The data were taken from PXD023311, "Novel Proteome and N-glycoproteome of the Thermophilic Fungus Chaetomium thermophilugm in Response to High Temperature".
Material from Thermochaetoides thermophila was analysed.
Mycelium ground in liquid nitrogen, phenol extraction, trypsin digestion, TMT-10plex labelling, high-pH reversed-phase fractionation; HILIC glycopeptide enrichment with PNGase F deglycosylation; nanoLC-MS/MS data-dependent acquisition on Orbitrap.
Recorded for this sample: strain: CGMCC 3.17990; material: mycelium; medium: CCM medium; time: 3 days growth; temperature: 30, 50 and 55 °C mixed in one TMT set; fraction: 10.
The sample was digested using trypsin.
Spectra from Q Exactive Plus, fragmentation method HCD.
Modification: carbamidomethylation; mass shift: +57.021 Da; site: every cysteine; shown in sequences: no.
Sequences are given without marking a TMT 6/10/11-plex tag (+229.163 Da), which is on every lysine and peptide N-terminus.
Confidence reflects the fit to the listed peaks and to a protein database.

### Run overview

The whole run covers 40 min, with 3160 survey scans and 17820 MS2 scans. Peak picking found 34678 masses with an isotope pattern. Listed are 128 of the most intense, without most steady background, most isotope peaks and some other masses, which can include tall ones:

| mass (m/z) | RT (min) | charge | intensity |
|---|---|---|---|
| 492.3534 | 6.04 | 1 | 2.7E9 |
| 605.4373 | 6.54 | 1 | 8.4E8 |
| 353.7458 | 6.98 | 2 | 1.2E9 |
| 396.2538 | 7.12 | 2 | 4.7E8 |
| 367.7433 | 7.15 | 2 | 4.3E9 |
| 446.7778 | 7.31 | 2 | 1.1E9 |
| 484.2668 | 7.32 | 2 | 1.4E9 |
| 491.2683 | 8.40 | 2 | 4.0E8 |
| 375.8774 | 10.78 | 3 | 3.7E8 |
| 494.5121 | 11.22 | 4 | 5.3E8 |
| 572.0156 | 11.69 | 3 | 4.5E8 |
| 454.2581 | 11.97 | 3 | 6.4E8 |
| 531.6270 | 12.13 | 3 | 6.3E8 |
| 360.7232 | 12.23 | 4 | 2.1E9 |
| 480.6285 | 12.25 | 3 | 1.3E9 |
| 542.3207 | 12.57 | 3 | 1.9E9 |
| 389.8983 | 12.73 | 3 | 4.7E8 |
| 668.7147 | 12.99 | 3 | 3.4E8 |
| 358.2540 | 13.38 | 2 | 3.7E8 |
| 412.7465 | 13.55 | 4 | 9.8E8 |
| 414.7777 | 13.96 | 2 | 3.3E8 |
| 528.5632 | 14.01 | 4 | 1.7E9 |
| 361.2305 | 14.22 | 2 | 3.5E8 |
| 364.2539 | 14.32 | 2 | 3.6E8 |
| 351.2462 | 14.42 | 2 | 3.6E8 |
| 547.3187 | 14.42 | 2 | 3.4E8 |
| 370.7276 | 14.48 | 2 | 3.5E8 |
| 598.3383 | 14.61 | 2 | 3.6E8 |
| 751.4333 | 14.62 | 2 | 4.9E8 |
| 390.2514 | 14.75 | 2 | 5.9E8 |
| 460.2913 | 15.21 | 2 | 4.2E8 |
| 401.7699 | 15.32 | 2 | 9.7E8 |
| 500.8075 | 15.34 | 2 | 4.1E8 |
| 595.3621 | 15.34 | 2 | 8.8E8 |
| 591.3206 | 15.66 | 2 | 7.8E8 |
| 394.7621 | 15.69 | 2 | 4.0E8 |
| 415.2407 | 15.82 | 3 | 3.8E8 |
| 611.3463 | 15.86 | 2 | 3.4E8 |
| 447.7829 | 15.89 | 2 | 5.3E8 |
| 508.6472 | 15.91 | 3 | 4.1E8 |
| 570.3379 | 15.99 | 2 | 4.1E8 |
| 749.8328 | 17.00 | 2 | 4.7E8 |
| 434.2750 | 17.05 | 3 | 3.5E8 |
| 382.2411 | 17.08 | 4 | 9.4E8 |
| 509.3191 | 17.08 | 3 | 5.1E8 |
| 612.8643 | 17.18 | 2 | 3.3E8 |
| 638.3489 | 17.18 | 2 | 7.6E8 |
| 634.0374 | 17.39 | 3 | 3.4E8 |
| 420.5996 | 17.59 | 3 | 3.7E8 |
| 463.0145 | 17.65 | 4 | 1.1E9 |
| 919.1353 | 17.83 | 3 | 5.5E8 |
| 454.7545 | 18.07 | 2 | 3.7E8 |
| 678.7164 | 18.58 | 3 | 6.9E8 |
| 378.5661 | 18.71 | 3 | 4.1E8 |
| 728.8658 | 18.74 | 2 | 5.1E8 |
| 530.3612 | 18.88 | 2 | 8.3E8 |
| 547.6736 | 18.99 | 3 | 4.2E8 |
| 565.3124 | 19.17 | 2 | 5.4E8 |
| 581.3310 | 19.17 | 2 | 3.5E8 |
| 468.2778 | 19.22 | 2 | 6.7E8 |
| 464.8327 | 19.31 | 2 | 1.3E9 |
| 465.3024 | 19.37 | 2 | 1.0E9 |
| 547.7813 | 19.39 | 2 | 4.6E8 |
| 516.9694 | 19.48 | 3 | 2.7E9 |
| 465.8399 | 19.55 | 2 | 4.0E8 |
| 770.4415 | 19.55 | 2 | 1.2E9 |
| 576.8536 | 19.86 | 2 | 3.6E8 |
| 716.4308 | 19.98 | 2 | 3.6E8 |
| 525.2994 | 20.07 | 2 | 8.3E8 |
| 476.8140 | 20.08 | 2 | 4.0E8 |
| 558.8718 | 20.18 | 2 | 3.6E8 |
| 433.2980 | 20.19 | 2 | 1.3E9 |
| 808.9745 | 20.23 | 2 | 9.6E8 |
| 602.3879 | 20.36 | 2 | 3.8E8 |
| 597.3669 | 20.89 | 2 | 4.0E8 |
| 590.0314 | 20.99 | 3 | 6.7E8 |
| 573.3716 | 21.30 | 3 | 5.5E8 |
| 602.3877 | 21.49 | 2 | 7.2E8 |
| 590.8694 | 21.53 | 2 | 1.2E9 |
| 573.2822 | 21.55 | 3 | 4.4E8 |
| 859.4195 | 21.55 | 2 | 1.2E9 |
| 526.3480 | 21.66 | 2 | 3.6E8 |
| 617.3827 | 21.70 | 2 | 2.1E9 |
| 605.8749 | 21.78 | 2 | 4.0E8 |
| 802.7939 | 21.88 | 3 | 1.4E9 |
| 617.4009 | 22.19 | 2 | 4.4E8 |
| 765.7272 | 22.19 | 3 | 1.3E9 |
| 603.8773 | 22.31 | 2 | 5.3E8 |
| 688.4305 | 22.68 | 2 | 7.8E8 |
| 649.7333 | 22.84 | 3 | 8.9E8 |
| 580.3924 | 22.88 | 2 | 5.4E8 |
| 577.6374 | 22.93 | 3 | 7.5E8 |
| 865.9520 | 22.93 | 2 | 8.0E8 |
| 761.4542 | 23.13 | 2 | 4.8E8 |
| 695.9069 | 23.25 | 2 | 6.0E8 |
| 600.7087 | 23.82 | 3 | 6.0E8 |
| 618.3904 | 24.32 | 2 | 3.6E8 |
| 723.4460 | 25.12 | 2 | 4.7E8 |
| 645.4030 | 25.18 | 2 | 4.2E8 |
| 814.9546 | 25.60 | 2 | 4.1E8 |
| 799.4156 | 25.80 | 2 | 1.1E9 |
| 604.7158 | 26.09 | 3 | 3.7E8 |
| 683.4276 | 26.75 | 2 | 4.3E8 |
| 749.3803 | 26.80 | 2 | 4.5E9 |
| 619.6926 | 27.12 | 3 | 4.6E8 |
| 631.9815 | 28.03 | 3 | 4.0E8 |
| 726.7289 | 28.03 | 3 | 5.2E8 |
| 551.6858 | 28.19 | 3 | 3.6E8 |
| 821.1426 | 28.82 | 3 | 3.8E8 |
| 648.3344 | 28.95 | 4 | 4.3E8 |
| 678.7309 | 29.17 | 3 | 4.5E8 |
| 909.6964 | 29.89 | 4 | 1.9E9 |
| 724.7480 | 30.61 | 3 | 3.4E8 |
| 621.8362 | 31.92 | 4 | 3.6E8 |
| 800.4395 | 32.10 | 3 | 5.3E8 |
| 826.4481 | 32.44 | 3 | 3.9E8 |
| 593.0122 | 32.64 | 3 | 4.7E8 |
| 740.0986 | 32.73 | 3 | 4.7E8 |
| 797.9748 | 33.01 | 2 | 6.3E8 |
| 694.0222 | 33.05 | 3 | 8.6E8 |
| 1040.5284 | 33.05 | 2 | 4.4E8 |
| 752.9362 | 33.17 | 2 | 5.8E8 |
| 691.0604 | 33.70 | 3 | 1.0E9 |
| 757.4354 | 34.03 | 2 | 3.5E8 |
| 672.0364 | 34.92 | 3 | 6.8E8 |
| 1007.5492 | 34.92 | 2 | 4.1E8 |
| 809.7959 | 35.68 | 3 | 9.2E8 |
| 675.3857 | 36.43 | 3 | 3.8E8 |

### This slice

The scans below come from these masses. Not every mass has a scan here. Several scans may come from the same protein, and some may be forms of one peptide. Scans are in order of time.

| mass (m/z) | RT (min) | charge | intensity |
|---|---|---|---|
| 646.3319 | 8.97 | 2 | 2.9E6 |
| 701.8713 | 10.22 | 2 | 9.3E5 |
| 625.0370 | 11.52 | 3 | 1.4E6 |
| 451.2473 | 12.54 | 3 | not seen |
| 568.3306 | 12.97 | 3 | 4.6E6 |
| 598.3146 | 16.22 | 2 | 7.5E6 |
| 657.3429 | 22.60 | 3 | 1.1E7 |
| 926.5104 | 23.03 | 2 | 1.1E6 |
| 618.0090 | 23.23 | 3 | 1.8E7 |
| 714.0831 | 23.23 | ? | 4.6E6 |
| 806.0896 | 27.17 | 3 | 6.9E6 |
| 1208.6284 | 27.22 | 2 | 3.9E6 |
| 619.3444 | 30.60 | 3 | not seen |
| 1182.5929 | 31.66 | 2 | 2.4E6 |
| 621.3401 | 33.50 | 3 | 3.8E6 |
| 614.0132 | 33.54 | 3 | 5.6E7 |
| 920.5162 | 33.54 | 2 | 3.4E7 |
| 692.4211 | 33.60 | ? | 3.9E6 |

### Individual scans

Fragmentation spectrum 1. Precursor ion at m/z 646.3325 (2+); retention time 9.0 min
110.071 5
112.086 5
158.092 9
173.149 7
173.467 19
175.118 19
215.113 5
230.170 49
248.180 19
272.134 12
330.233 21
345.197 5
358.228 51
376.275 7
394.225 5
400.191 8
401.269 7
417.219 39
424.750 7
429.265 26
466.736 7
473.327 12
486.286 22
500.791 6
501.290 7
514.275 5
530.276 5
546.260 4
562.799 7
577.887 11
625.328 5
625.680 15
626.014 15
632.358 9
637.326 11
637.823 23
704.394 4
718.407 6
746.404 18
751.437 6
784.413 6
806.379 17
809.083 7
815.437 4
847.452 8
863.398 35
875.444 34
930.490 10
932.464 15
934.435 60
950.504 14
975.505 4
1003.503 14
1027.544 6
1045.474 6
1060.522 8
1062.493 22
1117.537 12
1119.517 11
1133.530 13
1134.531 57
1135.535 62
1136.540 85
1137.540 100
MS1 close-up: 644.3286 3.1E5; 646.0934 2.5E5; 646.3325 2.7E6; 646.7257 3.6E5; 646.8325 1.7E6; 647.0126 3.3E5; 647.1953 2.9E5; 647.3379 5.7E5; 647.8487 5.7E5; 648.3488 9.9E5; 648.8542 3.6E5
Annotation: 175.118 = y1 +R; 417.219 = y5; 546.260 = y6 +E; 806.379 = y8 +PY; 863.398 = y9 +G; 934.435 = y10 +A; 358.228 = b1 +Q; 429.265 = b2 +A; 486.286 = b3 +G; 746.404 = b5 +PY; 875.444 = b6 +E; 932.464 = b7 +G; 1003.503 = b8 +A; 1060.522 = b9 +G; 1117.537 = b10 +G; 158.092 = y1-NH3; 215.113 = y2-NH3; 272.134 = y3-NH3; 400.191 = y5-NH3; 330.233 = a1; 401.269 = a2; 718.407 = a5; 847.452 = a6; 975.505 = a8; 637.326 = p-H2O^2+; 637.823 = p-NH3^2+; 112.086 = imm(R-NH3); 230.170 = whole tag
Peptide matches:
1) QAGPYEGAGGR	0.99
Source protein: Protein sip5 (CTHT_0046520, G0S9N4, Chaetomium thermophilum)

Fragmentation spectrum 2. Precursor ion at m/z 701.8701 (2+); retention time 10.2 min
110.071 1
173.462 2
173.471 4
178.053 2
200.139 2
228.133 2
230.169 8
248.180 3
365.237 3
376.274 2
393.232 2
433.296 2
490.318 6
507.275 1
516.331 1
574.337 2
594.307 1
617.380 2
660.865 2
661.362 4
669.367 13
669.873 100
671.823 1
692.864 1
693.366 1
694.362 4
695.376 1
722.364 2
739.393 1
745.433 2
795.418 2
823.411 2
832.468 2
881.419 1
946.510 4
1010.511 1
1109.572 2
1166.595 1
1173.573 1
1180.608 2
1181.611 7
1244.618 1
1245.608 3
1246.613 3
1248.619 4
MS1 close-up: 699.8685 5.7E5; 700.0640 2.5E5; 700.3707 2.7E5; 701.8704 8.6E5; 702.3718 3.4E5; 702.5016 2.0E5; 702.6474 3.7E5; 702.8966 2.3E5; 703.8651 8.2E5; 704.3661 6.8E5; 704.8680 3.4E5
Annotation: 376.274 = y1 +K; 433.296 = y2 +G; 1010.511 = y8; 393.232 = b1 +Y; 507.275 = b2 +N; 594.307 = b3 +S; 722.364 = b5 +GA; 823.411 = b6 +T; 516.331 = y3-CH4SO; 617.380 = y4-CH4SO; 745.433 = y6-CH4SO; 832.468 = y7-CH4SO; 946.510 = y8-CH4SO; 365.237 = a1; 795.418 = a6; 669.873 = p-CH4SO^2+; 692.864 = p-H2O^2+; 230.169 = whole tag; 693.366 = p-H2O^2+ M+1
Peptide matches:
1) YNSGATM(+15.99)GK	0.90
Source protein: Amine oxidase domain-containing protein (CTHT_0057670, G0SCL6, Chaetomium thermophilum)

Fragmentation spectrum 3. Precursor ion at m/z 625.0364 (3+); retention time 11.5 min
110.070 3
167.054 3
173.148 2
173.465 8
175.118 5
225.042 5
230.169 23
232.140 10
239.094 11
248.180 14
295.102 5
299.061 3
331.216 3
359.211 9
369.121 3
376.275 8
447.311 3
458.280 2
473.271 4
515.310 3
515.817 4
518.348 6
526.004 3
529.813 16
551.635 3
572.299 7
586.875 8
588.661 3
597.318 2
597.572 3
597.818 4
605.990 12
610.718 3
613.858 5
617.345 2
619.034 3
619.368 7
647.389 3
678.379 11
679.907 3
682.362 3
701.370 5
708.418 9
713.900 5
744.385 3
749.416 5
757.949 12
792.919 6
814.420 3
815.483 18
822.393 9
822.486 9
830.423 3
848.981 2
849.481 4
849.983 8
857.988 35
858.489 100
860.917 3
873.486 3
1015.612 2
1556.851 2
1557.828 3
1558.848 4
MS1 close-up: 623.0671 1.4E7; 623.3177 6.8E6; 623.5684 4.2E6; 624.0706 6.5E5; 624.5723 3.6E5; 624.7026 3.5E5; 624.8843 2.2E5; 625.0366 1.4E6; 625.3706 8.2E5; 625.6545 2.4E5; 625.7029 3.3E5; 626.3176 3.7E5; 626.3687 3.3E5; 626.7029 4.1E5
Annotation: 376.275 = y1 +K; 447.311 = y2 +A; 518.348 = y3 +A; 647.389 = y4 +E; 815.483 = y6 +PA; 586.875 = y7^2+ +K; 679.907 = y9^2+ +GE; 708.418 = y10^2+ +G; 757.949 = y11^2+ +V; 359.211 = b1 +E; 458.280 = b2 +V; 701.370 = b5 +GGE; 529.813 = b6^2+ +K; 613.858 = b8^2+ +PA; 678.379 = b9^2+ +E; 713.900 = b10^2+ +A; 749.416 = b11^2+ +A; 331.216 = a1; 619.034 = p-H2O^3+; 619.368 = p-NH3^3+; 230.169 = whole tag
Peptide matches:
1) EVGGEKPAEAAK	0.99
Source protein: dihydrolipoyllysine-residue succinyltransferase (CTHT_0048180, G0SAX9, Chaetomium thermophilum)

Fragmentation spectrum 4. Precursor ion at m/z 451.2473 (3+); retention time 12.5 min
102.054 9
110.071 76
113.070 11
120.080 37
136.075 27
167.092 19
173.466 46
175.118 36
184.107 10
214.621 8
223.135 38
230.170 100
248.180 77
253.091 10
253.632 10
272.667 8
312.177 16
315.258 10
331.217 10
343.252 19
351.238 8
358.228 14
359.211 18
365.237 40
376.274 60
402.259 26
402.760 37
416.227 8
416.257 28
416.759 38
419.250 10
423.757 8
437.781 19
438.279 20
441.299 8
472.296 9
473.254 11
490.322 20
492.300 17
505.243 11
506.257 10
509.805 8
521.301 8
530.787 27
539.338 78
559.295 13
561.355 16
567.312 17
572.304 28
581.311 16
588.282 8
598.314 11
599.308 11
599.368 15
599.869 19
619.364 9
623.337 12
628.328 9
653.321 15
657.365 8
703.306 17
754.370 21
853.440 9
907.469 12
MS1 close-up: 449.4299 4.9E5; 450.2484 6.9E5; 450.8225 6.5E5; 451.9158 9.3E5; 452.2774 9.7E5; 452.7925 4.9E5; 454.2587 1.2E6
Annotation: 175.118 = y1 +R; 331.217 = y2 +R; 223.135 = y3^2+ +N; 505.243 = y9^2+; 343.252 = b1 +I; 490.322 = b2 +F; 561.355 = b3 +A; 907.469 = b7; 214.621 = y3-NH3^2+; 315.258 = a1; 120.080 = imm(F); 230.170 = whole tag
Peptide matches:
1) IFASGSDNRR	0.65
Source protein: Protein sip5 (CTHT_0046520, G0S9N4, Chaetomium thermophilum), if the peptide is right

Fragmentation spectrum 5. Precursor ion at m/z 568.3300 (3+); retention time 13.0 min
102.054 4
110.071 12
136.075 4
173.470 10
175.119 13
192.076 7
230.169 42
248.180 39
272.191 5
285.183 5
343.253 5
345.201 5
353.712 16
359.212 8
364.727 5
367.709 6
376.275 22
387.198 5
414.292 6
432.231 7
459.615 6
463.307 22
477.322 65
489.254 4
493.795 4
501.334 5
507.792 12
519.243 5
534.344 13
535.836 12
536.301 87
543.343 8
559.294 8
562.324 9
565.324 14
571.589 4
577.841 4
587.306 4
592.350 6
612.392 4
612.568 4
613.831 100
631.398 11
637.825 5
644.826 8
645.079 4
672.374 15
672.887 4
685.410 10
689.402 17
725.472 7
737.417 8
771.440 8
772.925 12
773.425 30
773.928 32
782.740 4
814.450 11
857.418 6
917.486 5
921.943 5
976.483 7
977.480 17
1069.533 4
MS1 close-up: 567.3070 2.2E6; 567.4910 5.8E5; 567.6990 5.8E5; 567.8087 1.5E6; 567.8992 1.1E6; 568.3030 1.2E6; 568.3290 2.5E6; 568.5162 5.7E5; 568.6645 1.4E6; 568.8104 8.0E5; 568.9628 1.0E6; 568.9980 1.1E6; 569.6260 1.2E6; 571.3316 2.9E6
Annotation: 376.275 = y1 +K; 477.322 = y2 +T; 592.350 = y3 +N(+0.98); 689.402 = y4 +P; 345.201 = y4^2+; 672.887 = y10^2+; 359.212 = b1 +E; 672.374 = b4 +IAE; 771.440 = b5 +V; 507.792 = b7^2+ +SR; 613.831 = b9^2+ +PN(+0.98); 562.324 = p-H2O^3+; 102.054 = imm(E); 230.169 = whole tag
Peptide matches:
1) EIAEVSRPN(+0.98)TK	0.99
Source protein: Uracil catabolism protein (CTHT_0027580, G0S764, Chaetomium thermophilum)

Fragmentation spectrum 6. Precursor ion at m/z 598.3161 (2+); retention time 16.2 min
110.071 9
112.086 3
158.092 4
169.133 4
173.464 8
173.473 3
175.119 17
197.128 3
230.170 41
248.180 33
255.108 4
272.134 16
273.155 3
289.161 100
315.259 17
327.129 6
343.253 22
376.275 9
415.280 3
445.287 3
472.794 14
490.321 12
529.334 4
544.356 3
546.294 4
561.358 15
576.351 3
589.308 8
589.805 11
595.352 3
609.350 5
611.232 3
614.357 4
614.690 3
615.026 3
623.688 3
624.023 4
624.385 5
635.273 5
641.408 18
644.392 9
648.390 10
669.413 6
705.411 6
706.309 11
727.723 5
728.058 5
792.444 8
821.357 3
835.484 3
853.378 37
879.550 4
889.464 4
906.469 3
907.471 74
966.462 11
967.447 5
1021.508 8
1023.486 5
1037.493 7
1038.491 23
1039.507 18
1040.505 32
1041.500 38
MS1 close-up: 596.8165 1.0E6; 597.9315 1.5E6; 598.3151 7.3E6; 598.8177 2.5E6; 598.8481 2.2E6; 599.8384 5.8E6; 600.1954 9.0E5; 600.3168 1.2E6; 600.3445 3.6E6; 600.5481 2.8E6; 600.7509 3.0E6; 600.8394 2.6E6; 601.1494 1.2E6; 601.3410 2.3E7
Annotation: 175.119 = y1 +R; 289.161 = y2 +N; 635.273 = y6; 706.309 = y7 +A; 853.378 = y8 +F; 343.253 = b1 +I; 490.321 = b2 +F; 561.358 = b3 +A; 648.390 = b4 +S; 705.411 = b5 +G; 792.444 = b6 +S; 907.471 = b7 +D; 1021.508 = b8 +N; 158.092 = y1-NH3; 272.134 = y2-NH3; 889.464 = b7-H2O; 315.259 = a1; 589.308 = p-H2O^2+; 589.805 = p-NH3^2+; 112.086 = imm(R-NH3); 230.170 = whole tag
Peptide matches:
1) IFASGSDNR	0.99
Source protein: Protein sip5 (CTHT_0046520, G0S9N4, Chaetomium thermophilum)

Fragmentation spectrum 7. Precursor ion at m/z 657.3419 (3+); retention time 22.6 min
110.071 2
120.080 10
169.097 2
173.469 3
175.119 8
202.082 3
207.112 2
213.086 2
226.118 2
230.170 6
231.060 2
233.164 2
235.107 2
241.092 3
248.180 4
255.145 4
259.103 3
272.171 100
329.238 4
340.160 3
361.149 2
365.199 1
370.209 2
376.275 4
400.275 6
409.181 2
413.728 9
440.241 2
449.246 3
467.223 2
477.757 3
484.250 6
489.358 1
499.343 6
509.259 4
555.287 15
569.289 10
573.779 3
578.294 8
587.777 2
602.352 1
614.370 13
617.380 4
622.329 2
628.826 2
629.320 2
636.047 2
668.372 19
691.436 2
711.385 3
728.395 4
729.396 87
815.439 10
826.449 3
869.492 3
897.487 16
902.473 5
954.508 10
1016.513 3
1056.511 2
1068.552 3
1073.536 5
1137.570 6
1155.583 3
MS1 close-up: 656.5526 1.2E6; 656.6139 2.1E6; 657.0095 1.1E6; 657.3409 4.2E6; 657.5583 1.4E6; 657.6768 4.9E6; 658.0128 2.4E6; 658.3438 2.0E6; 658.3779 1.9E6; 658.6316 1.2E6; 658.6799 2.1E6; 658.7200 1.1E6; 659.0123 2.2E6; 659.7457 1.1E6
Annotation: 175.119 = y1 +R; 272.171 = y2 +P; 484.250 = y4 +PD; 555.287 = y5 +A; 668.372 = y6 +I; 815.439 = y7 +F; 902.473 = y8 +S; 1016.513 = y9 +N; 1073.536 = y10 +G; 329.238 = b1 +V; 400.275 = b2 +A; 499.343 = b3 +V; 614.370 = b4 +D; 729.396 = b5 +D; 826.449 = b6 +P; 897.487 = b7 +A; 954.508 = b8 +G; 1068.552 = b9 +N; 1155.583 = b10 +S; 255.145 = y2-NH3; 467.223 = y4-NH3; 1056.511 = y10-NH3; 711.385 = b5-H2O; 1137.570 = b10-H2O; 869.492 = a7; 169.097 = internal PA; 202.082 = internal NS; 207.112 = internal SF-CO; 213.086 = internal DP; 226.118 = internal PAG; 231.060 = internal DD; 235.107 = internal SF; 241.092 = internal GNS-H2O; 259.103 = internal GNS; 340.160 = internal PAGN; 120.080 = imm(F); 230.170 = whole tag
Peptide matches:
1) VAVDDPAGNSFIAPDPR	0.99
Source protein: Zinc finger domain-containing protein (CTHT_0005220, G0RY32, Chaetomium thermophilum)

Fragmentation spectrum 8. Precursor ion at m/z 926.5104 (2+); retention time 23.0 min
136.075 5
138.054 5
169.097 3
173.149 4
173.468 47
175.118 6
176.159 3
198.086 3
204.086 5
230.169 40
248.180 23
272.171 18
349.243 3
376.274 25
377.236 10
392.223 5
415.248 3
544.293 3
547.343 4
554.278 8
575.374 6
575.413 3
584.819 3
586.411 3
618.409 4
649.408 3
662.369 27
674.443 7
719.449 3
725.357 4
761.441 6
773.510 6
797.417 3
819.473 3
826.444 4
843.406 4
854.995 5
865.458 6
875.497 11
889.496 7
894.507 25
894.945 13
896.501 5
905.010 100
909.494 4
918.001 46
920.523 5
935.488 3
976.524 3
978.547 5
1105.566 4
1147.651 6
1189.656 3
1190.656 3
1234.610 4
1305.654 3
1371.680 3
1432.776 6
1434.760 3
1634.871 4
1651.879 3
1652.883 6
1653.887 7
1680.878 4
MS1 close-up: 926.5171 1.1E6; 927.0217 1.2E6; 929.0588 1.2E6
Annotation: 376.274 = y1 +K; 618.409 = y3 +IE; 719.449 = y4 +T; 415.248 = b2 +NA; 544.293 = b3 +E; 1234.610 = b9; 1189.656 = y8-H2O; 1190.656 = y8-NH3; 843.406 = b6-CH4SO; 894.507 = p-CH4SO^2+; 918.001 = p-NH3^2+; 230.169 = whole tag
Peptide matches:
1) NAETM(+15.99)DLITIEK	0.55
Source protein: dihydrolipoyllysine-residue succinyltransferase (CTHT_0048180, G0SAX9, Chaetomium thermophilum), if the peptide is right

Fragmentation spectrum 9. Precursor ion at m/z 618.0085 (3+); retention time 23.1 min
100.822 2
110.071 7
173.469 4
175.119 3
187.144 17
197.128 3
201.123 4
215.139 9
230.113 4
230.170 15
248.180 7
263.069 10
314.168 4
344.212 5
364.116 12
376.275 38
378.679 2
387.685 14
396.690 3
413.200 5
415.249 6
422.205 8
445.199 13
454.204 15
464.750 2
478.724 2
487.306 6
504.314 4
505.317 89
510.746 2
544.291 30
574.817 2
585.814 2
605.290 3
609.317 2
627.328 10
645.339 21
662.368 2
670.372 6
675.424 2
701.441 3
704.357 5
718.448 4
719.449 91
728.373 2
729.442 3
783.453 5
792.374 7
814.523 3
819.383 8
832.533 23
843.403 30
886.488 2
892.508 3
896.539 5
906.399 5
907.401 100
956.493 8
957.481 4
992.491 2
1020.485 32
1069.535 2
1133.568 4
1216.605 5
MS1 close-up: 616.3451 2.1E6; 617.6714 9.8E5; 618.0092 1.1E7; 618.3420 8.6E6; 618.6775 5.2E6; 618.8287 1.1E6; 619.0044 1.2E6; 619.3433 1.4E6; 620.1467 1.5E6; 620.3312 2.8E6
Annotation: 376.275 = y1 +K; 505.317 = y2 +E; 719.449 = y4 +TI; 832.533 = y5 +I; 344.212 = b1 +N; 415.249 = b2 +A; 544.291 = b3 +E; 645.339 = b4 +T; 792.374 = b5 +M(+15.99); 907.401 = b6 +D; 1020.485 = b7 +L; 1133.568 = b8 +I; 487.306 = y2-H2O; 701.441 = y4-H2O; 814.523 = y5-H2O; 627.328 = b4-H2O; 728.373 = b5-CH4SO; 843.403 = b6-CH4SO; 956.493 = b7-CH4SO; 1216.605 = b9-H2O; 992.491 = a7; 187.144 = internal IT-CO; 197.128 = internal IT-H2O; 215.139 = internal IT; 263.069 = internal M(+15.99)D; 364.116 = internal TM(+15.99)D; 230.170 = whole tag
Peptide matches:
1) NAETM(+15.99)DLITIEK	0.99
Source protein: dihydrolipoyllysine-residue succinyltransferase (CTHT_0048180, G0SAX9, Chaetomium thermophilum)

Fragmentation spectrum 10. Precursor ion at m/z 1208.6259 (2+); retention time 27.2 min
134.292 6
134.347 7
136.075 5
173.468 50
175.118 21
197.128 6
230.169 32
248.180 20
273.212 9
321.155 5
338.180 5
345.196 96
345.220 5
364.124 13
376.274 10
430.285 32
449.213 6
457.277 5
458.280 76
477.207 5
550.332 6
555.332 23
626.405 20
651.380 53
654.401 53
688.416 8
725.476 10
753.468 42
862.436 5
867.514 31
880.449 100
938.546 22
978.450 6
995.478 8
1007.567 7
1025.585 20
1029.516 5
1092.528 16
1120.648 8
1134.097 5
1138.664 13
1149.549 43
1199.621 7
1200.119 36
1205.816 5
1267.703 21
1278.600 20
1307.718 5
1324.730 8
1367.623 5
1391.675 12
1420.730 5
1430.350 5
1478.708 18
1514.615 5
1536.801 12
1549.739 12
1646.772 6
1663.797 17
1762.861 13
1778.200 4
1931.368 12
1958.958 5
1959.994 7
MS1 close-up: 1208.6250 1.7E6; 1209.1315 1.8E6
Annotation: 175.118 = y1 +R; 338.180 = y2 +Y; 550.332 = y4 +IV; 651.380 = y5 +T; 880.449 = y8 +GGD; 995.478 = y9 +N(+0.98); 1092.528 = y10 +P; 1149.549 = y11 +G; 1278.600 = y12 +E; 1391.675 = y13 +I; 1478.708 = y14 +S; 1549.739 = y15 +A; 1663.797 = y16 +N; 1762.861 = y17 +V; 1958.958 = y19 +PV; 345.196 = b1 +D; 458.280 = b2 +L; 555.332 = b3 +P; 654.401 = b4 +V; 753.468 = b5 +V; 867.514 = b6 +N; 938.546 = b7 +A; 1025.585 = b8 +S; 1138.664 = b9 +I; 1267.703 = b10 +E; 1324.730 = b11 +G; 1536.801 = b13 +PN(+0.98); 321.155 = y2-NH3; 862.436 = y8-H2O; 978.450 = y9-NH3; 1646.772 = y16-NH3; 1007.567 = b8-H2O; 1120.648 = b9-H2O; 430.285 = a2; 626.405 = a4; 725.476 = a5; 1199.621 = p-H2O^2+; 1200.119 = p-NH3^2+; 197.128 = internal PV; 136.075 = imm(Y); 230.169 = whole tag
Peptide matches:
1) DLPVVNASIEGPN(+0.98)GGDTIVYR	0.99
Source protein: dihydrolipoyllysine-residue succinyltransferase (CTHT_0048180, G0SAX9, Chaetomium thermophilum)

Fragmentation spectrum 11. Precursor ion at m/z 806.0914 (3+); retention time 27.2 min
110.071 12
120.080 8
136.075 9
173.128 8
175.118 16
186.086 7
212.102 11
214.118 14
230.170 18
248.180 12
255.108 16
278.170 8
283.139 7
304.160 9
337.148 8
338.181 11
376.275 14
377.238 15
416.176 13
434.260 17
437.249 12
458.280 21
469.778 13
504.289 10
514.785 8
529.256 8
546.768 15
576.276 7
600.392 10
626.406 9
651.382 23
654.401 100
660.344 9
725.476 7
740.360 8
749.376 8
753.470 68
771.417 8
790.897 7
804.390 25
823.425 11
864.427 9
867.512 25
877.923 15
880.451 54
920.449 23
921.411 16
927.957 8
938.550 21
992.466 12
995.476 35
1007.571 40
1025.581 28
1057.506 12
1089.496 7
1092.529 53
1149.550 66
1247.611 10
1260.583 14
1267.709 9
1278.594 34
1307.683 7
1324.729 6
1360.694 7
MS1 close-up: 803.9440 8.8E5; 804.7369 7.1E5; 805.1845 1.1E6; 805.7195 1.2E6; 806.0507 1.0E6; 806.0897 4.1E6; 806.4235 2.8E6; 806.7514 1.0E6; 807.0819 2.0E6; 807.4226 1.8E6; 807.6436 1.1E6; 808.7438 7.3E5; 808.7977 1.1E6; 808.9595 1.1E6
Same neutral mass as scan 10, at another charge and at about the same time. Recurring here: that scan's y1, y2, y5, y8, y9, y10, y11 and y12.
Annotation: 175.118 = y1 +R; 338.181 = y2 +Y; 437.249 = y3 +V; 651.382 = y5 +TI; 823.425 = y7 +GD; 880.451 = y8 +G; 995.476 = y9 +N(+0.98); 1092.529 = y10 +P; 546.768 = y10^2+; 1149.550 = y11 +G; 1278.594 = y12 +E; 458.280 = b2 +DL; 654.401 = b4 +PV; 753.470 = b5 +V; 867.512 = b6 +N; 938.550 = b7 +A; 1025.581 = b8 +S; 1267.709 = b10 +IE; 1324.729 = b11 +G; 749.376 = y6-NH3; 1260.583 = y12-H2O; 1007.571 = b8-H2O; 626.406 = a4; 725.476 = a5; 186.086 = internal NA; 214.118 = internal VN; 136.075 = imm(Y); 230.170 = whole tag
Peptide matches:
1) DLPVVNASIEGPN(+0.98)GGDTIVYR	0.99
Source protein: dihydrolipoyllysine-residue succinyltransferase (CTHT_0048180, G0SAX9, Chaetomium thermophilum)

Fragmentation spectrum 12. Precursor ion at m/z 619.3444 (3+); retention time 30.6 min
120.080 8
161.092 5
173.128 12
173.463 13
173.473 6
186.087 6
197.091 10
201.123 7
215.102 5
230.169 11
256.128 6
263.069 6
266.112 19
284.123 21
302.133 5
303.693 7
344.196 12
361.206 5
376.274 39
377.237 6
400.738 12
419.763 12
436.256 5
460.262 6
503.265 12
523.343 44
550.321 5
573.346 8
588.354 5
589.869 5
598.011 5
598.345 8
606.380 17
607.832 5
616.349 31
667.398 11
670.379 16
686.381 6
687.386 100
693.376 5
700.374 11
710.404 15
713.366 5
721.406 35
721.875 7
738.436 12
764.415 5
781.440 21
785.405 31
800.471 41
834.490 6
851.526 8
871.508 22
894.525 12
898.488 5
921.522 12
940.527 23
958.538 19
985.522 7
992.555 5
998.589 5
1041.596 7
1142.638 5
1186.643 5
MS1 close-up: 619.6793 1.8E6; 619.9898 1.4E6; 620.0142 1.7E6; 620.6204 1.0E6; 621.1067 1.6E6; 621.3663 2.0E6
Annotation: 376.274 = y1 +K; 523.343 = y2 +F; 670.379 = y3 +M(+15.99); 785.405 = y4 +D; 898.488 = y5 +L; 985.522 = y6 +S; 503.265 = b3 +SEG; 616.349 = b4 +I; 687.386 = b5 +A; 800.471 = b6 +L; 871.508 = b7 +A; 958.538 = b8 +S; 1186.643 = b10 +LD; 606.380 = y3-CH4SO; 721.406 = y4-CH4SO; 834.490 = y5-CH4SO; 921.522 = y6-CH4SO; 992.555 = y7-CH4SO; 940.527 = b8-H2O; 588.354 = a4; 598.011 = p-CH4SO^3+; 173.128 = internal SL-CO; 201.123 = internal SL; 263.069 = internal DM(+15.99); 120.080 = imm(F); 230.169 = whole tag; 598.345 = p-CH4SO^3+ M+1
Peptide matches:
1) SEGIALASLDM(+15.99)FK	0.99
Source protein: Uracil catabolism protein (CTHT_0027580, G0S764, Chaetomium thermophilum)

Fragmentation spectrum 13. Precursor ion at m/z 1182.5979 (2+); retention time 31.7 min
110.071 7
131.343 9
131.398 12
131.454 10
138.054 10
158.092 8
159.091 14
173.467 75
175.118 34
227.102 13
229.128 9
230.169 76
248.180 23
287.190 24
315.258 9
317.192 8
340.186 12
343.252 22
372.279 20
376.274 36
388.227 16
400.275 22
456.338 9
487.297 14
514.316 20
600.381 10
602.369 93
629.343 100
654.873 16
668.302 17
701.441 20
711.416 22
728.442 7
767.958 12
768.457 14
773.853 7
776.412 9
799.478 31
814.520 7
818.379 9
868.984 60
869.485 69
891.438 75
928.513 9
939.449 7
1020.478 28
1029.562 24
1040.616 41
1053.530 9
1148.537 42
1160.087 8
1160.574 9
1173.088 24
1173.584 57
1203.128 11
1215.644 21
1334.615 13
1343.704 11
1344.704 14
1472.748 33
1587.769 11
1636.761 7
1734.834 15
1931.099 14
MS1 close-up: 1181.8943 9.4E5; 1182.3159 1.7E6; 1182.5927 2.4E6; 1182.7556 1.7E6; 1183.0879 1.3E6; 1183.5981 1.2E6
Annotation: 175.118 = y1 +R; 317.192 = y3 +AA; 388.227 = y4 +A; 487.297 = y5 +V; 600.381 = y6 +I; 728.442 = y7 +Q; 799.478 = y8 +A; 928.513 = y9 +E; 1029.562 = y10 +T; 1215.644 = y11 +W; 1343.704 = y12 +Q; 1472.748 = y13 +E; 1587.769 = y14 +D; 1734.834 = y15 +F; 287.190 = b1 +G; 400.275 = b2 +L; 514.316 = b3 +N; 629.343 = b4 +D; 776.412 = b5 +F; 891.438 = b6 +D; 1020.478 = b7 +E; 1148.537 = b8 +Q; 1334.615 = b9 +W; 158.092 = y1-NH3; 229.128 = y2-NH3; 711.416 = y7-NH3; 372.279 = a2; 1173.088 = p-H2O^2+; 1173.584 = p-NH3^2+; 159.091 = imm(W); 230.169 = whole tag; 1344.704 = y12 M+1
Peptide matches:
1) GLNDFDEQWTEAQIVAAAR isolated at M+1	0.99
Source protein: Protein sip5 (CTHT_0046520, G0S9N4, Chaetomium thermophilum)

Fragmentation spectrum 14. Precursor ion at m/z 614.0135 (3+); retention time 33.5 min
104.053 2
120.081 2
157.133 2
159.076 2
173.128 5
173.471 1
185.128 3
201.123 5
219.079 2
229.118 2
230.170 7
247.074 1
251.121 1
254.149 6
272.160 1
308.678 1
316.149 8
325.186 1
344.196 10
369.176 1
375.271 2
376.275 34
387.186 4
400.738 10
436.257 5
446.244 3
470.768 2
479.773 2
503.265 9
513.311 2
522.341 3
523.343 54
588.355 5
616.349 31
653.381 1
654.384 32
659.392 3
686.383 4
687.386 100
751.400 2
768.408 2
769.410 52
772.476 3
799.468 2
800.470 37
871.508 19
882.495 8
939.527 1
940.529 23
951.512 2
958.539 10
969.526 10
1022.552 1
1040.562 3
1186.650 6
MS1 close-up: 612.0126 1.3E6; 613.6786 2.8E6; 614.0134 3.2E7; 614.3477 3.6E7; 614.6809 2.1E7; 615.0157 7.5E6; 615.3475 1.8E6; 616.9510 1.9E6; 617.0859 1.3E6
Relative to scan 12, this peptide measures about 15.99 Da lighter. Recurring here: scan 12's b4, b5, b6, b7, b8, b10, y1 and y2. Shifted by that mass: that scan's y3 to 654.384, y4 to 769.410, y5 to 882.495, y6 to 969.526.
Annotation: 376.275 = y1 +K; 523.343 = y2 +F; 654.384 = y3 +M; 769.410 = y4 +D; 882.495 = y5 +L; 969.526 = y6 +S; 1040.562 = y7 +A; 446.244 = b2 +SE; 503.265 = b3 +G; 616.349 = b4 +I; 687.386 = b5 +A; 800.470 = b6 +L; 871.508 = b7 +A; 958.539 = b8 +S; 1186.650 = b10 +LD; 751.400 = y4-H2O; 951.512 = y6-H2O; 1022.552 = y7-H2O; 940.529 = b8-H2O; 588.355 = a4; 659.392 = a5; 772.476 = a6; 157.133 = internal IA-CO; 159.076 = internal AS; 173.128 = internal SL-CO; 185.128 = internal IA; 201.123 = internal SL; 219.079 = internal DM-CO; 229.118 = internal LD; 247.074 = internal DM; 254.149 = internal LAS-H2O; 272.160 = internal LAS; 316.149 = internal SLD; 387.186 = internal ASLD; 104.053 = imm(M); 120.081 = imm(F); 230.170 = whole tag
Peptide matches:
1) SEGIALASLDMFK	0.99
Source protein: Uracil catabolism protein (CTHT_0027580, G0S764, Chaetomium thermophilum)

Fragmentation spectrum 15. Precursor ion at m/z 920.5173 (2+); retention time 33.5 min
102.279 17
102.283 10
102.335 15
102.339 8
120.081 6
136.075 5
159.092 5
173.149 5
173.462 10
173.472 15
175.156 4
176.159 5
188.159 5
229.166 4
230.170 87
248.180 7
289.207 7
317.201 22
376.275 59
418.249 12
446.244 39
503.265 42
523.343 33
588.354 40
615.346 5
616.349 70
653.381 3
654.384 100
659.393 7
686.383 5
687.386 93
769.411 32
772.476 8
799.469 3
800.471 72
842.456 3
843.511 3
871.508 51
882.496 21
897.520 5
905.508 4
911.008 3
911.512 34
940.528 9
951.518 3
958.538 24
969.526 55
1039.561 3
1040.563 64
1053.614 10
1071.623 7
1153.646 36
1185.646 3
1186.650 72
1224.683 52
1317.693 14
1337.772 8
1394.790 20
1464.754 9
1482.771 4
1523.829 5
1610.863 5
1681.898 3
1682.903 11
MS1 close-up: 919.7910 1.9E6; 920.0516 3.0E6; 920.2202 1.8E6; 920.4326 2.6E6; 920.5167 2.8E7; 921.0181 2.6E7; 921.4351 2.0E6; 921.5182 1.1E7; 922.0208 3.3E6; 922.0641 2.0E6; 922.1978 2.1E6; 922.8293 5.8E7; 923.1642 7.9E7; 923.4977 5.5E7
The same neutral mass as scan 14, in a different charge state and at about the same time. Recurring here: that scan's b10, y1, y2, y3, y4, y5, y6 and y7.
Annotation: 376.275 = y1 +K; 523.343 = y2 +F; 654.384 = y3 +M; 769.411 = y4 +D; 882.496 = y5 +L; 969.526 = y6 +S; 1040.563 = y7 +A; 1153.646 = y8 +L; 1224.683 = y9 +A; 1337.772 = y10 +I; 1394.790 = y11 +G; 1523.829 = y12 +E; 317.201 = b1 +S; 446.244 = b2 +E; 503.265 = b3 +G; 616.349 = b4 +I; 687.386 = b5 +A; 800.471 = b6 +L; 871.508 = b7 +A; 958.538 = b8 +S; 1071.623 = b9 +L; 1186.650 = b10 +D; 1317.693 = b11 +M; 1464.754 = b12 +F; 951.518 = y6-H2O; 940.528 = b8-H2O; 1053.614 = b9-H2O; 289.207 = a1; 418.249 = a2; 588.354 = a4; 659.393 = a5; 772.476 = a6; 843.511 = a7; 911.512 = p-H2O^2+; 120.081 = imm(F); 230.170 = whole tag
Peptide matches:
1) SEGIALASLDMFK	0.99
Source protein: Uracil catabolism protein (CTHT_0027580, G0S764, Chaetomium thermophilum)

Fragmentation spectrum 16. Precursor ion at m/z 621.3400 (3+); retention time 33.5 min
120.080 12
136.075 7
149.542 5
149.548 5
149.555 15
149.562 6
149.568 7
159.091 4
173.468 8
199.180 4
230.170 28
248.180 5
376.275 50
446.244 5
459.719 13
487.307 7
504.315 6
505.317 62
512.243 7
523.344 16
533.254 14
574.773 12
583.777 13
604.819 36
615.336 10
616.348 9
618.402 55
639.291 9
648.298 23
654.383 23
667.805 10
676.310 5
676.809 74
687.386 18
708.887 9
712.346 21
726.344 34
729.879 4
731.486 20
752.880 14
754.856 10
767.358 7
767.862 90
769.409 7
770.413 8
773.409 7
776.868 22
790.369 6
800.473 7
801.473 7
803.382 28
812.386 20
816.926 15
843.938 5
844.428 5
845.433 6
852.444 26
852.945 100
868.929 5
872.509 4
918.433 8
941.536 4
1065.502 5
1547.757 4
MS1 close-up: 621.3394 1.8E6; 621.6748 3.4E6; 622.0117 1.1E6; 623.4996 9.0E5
Against scan 15, this peptide measures about 21.98 Da heavier. The peaks in common include scan 15's b2, b4, b5, b6, y1, y2 and y3.
Annotation: 376.275 = y1 +K; 523.344 = y2 +F; 654.383 = y3 +M; 708.887 = y11^2+; 773.409 = y12^2+ +E; 446.244 = b2 +SE; 616.348 = b4 +GI; 687.386 = b5 +A; 800.473 = b6 +L; 615.336 = p-H2O^3+; 120.080 = imm(F); 230.170 = whole tag
Peptide matches:
1) SEGIALASLDMFK with a sodium ion in place of a proton (+21.982 Da) (unlocalised)	0.90
Source protein: Uracil catabolism protein (CTHT_0027580, G0S764, Chaetomium thermophilum)

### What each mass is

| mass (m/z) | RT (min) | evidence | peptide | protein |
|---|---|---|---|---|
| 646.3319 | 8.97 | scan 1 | QAGPYEGAGGR | Protein sip5 (G0S9N4) |
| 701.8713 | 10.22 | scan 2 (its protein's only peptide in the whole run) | YNSGATM(+15.99)GK | Amine oxidase domain-containing protein (G0SCL6) (rests on one peptide) |
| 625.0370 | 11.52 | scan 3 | EVGGEKPAEAAK | dihydrolipoyllysine-residue succinyltransferase (G0SAX9) |
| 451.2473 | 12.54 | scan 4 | IFASGSDNRR (uncertain) | Protein sip5 (G0S9N4), if the peptide is right |
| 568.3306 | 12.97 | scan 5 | EIAEVSRPN(+0.98)TK | Uracil catabolism protein (G0S764) |
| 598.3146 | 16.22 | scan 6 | IFASGSDNR | Protein sip5 (G0S9N4) |
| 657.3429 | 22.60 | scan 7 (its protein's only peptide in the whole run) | VAVDDPAGNSFIAPDPR | Zinc finger domain-containing protein (G0RY32) (rests on one peptide) |
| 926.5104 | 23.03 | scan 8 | NAETM(+15.99)DLITIEK (uncertain) | dihydrolipoyllysine-residue succinyltransferase (G0SAX9), if the peptide is right |
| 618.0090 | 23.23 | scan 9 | NAETM(+15.99)DLITIEK | dihydrolipoyllysine-residue succinyltransferase (G0SAX9) |
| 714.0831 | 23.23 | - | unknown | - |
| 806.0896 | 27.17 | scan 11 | DLPVVNASIEGPN(+0.98)GGDTIVYR | dihydrolipoyllysine-residue succinyltransferase (G0SAX9) |
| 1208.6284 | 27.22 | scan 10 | DLPVVNASIEGPN(+0.98)GGDTIVYR | dihydrolipoyllysine-residue succinyltransferase (G0SAX9) |
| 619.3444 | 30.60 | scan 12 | SEGIALASLDM(+15.99)FK | Uracil catabolism protein (G0S764) |
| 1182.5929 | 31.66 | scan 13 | GLNDFDEQWTEAQIVAAAR isolated at M+1 | Protein sip5 (G0S9N4) |
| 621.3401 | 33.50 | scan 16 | SEGIALASLDMFK + a sodium ion in place of a proton (+21.982 Da) (site open) | Uracil catabolism protein (G0S764) |
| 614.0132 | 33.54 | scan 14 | SEGIALASLDMFK | Uracil catabolism protein (G0S764) |
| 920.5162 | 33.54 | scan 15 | SEGIALASLDMFK | Uracil catabolism protein (G0S764) |
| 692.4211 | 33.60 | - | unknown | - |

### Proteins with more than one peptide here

- Scans 1, 6 and 13: 3 peptides of Protein sip5 (CTHT_0046520, G0S9N4, Chaetomium thermophilum). These scans cover residues 140-158, 494-502 and 557-567 of its 811 residues. Scan 4 may belong here too.
- Scans 3, 9, 10 and 11: 3 peptides of dihydrolipoyllysine-residue succinyltransferase (CTHT_0048180, G0SAX9, Chaetomium thermophilum). These scans cover residues 115-126, 261-281 and 303-314 of its 420 residues. Scan 8 may belong here too.
- Scans 5, 12, 14, 15 and 16: 2 peptides of Uracil catabolism protein (CTHT_0027580, G0S764, Chaetomium thermophilum). These scans cover residues 217-229 and 524-534 of its 547 residues.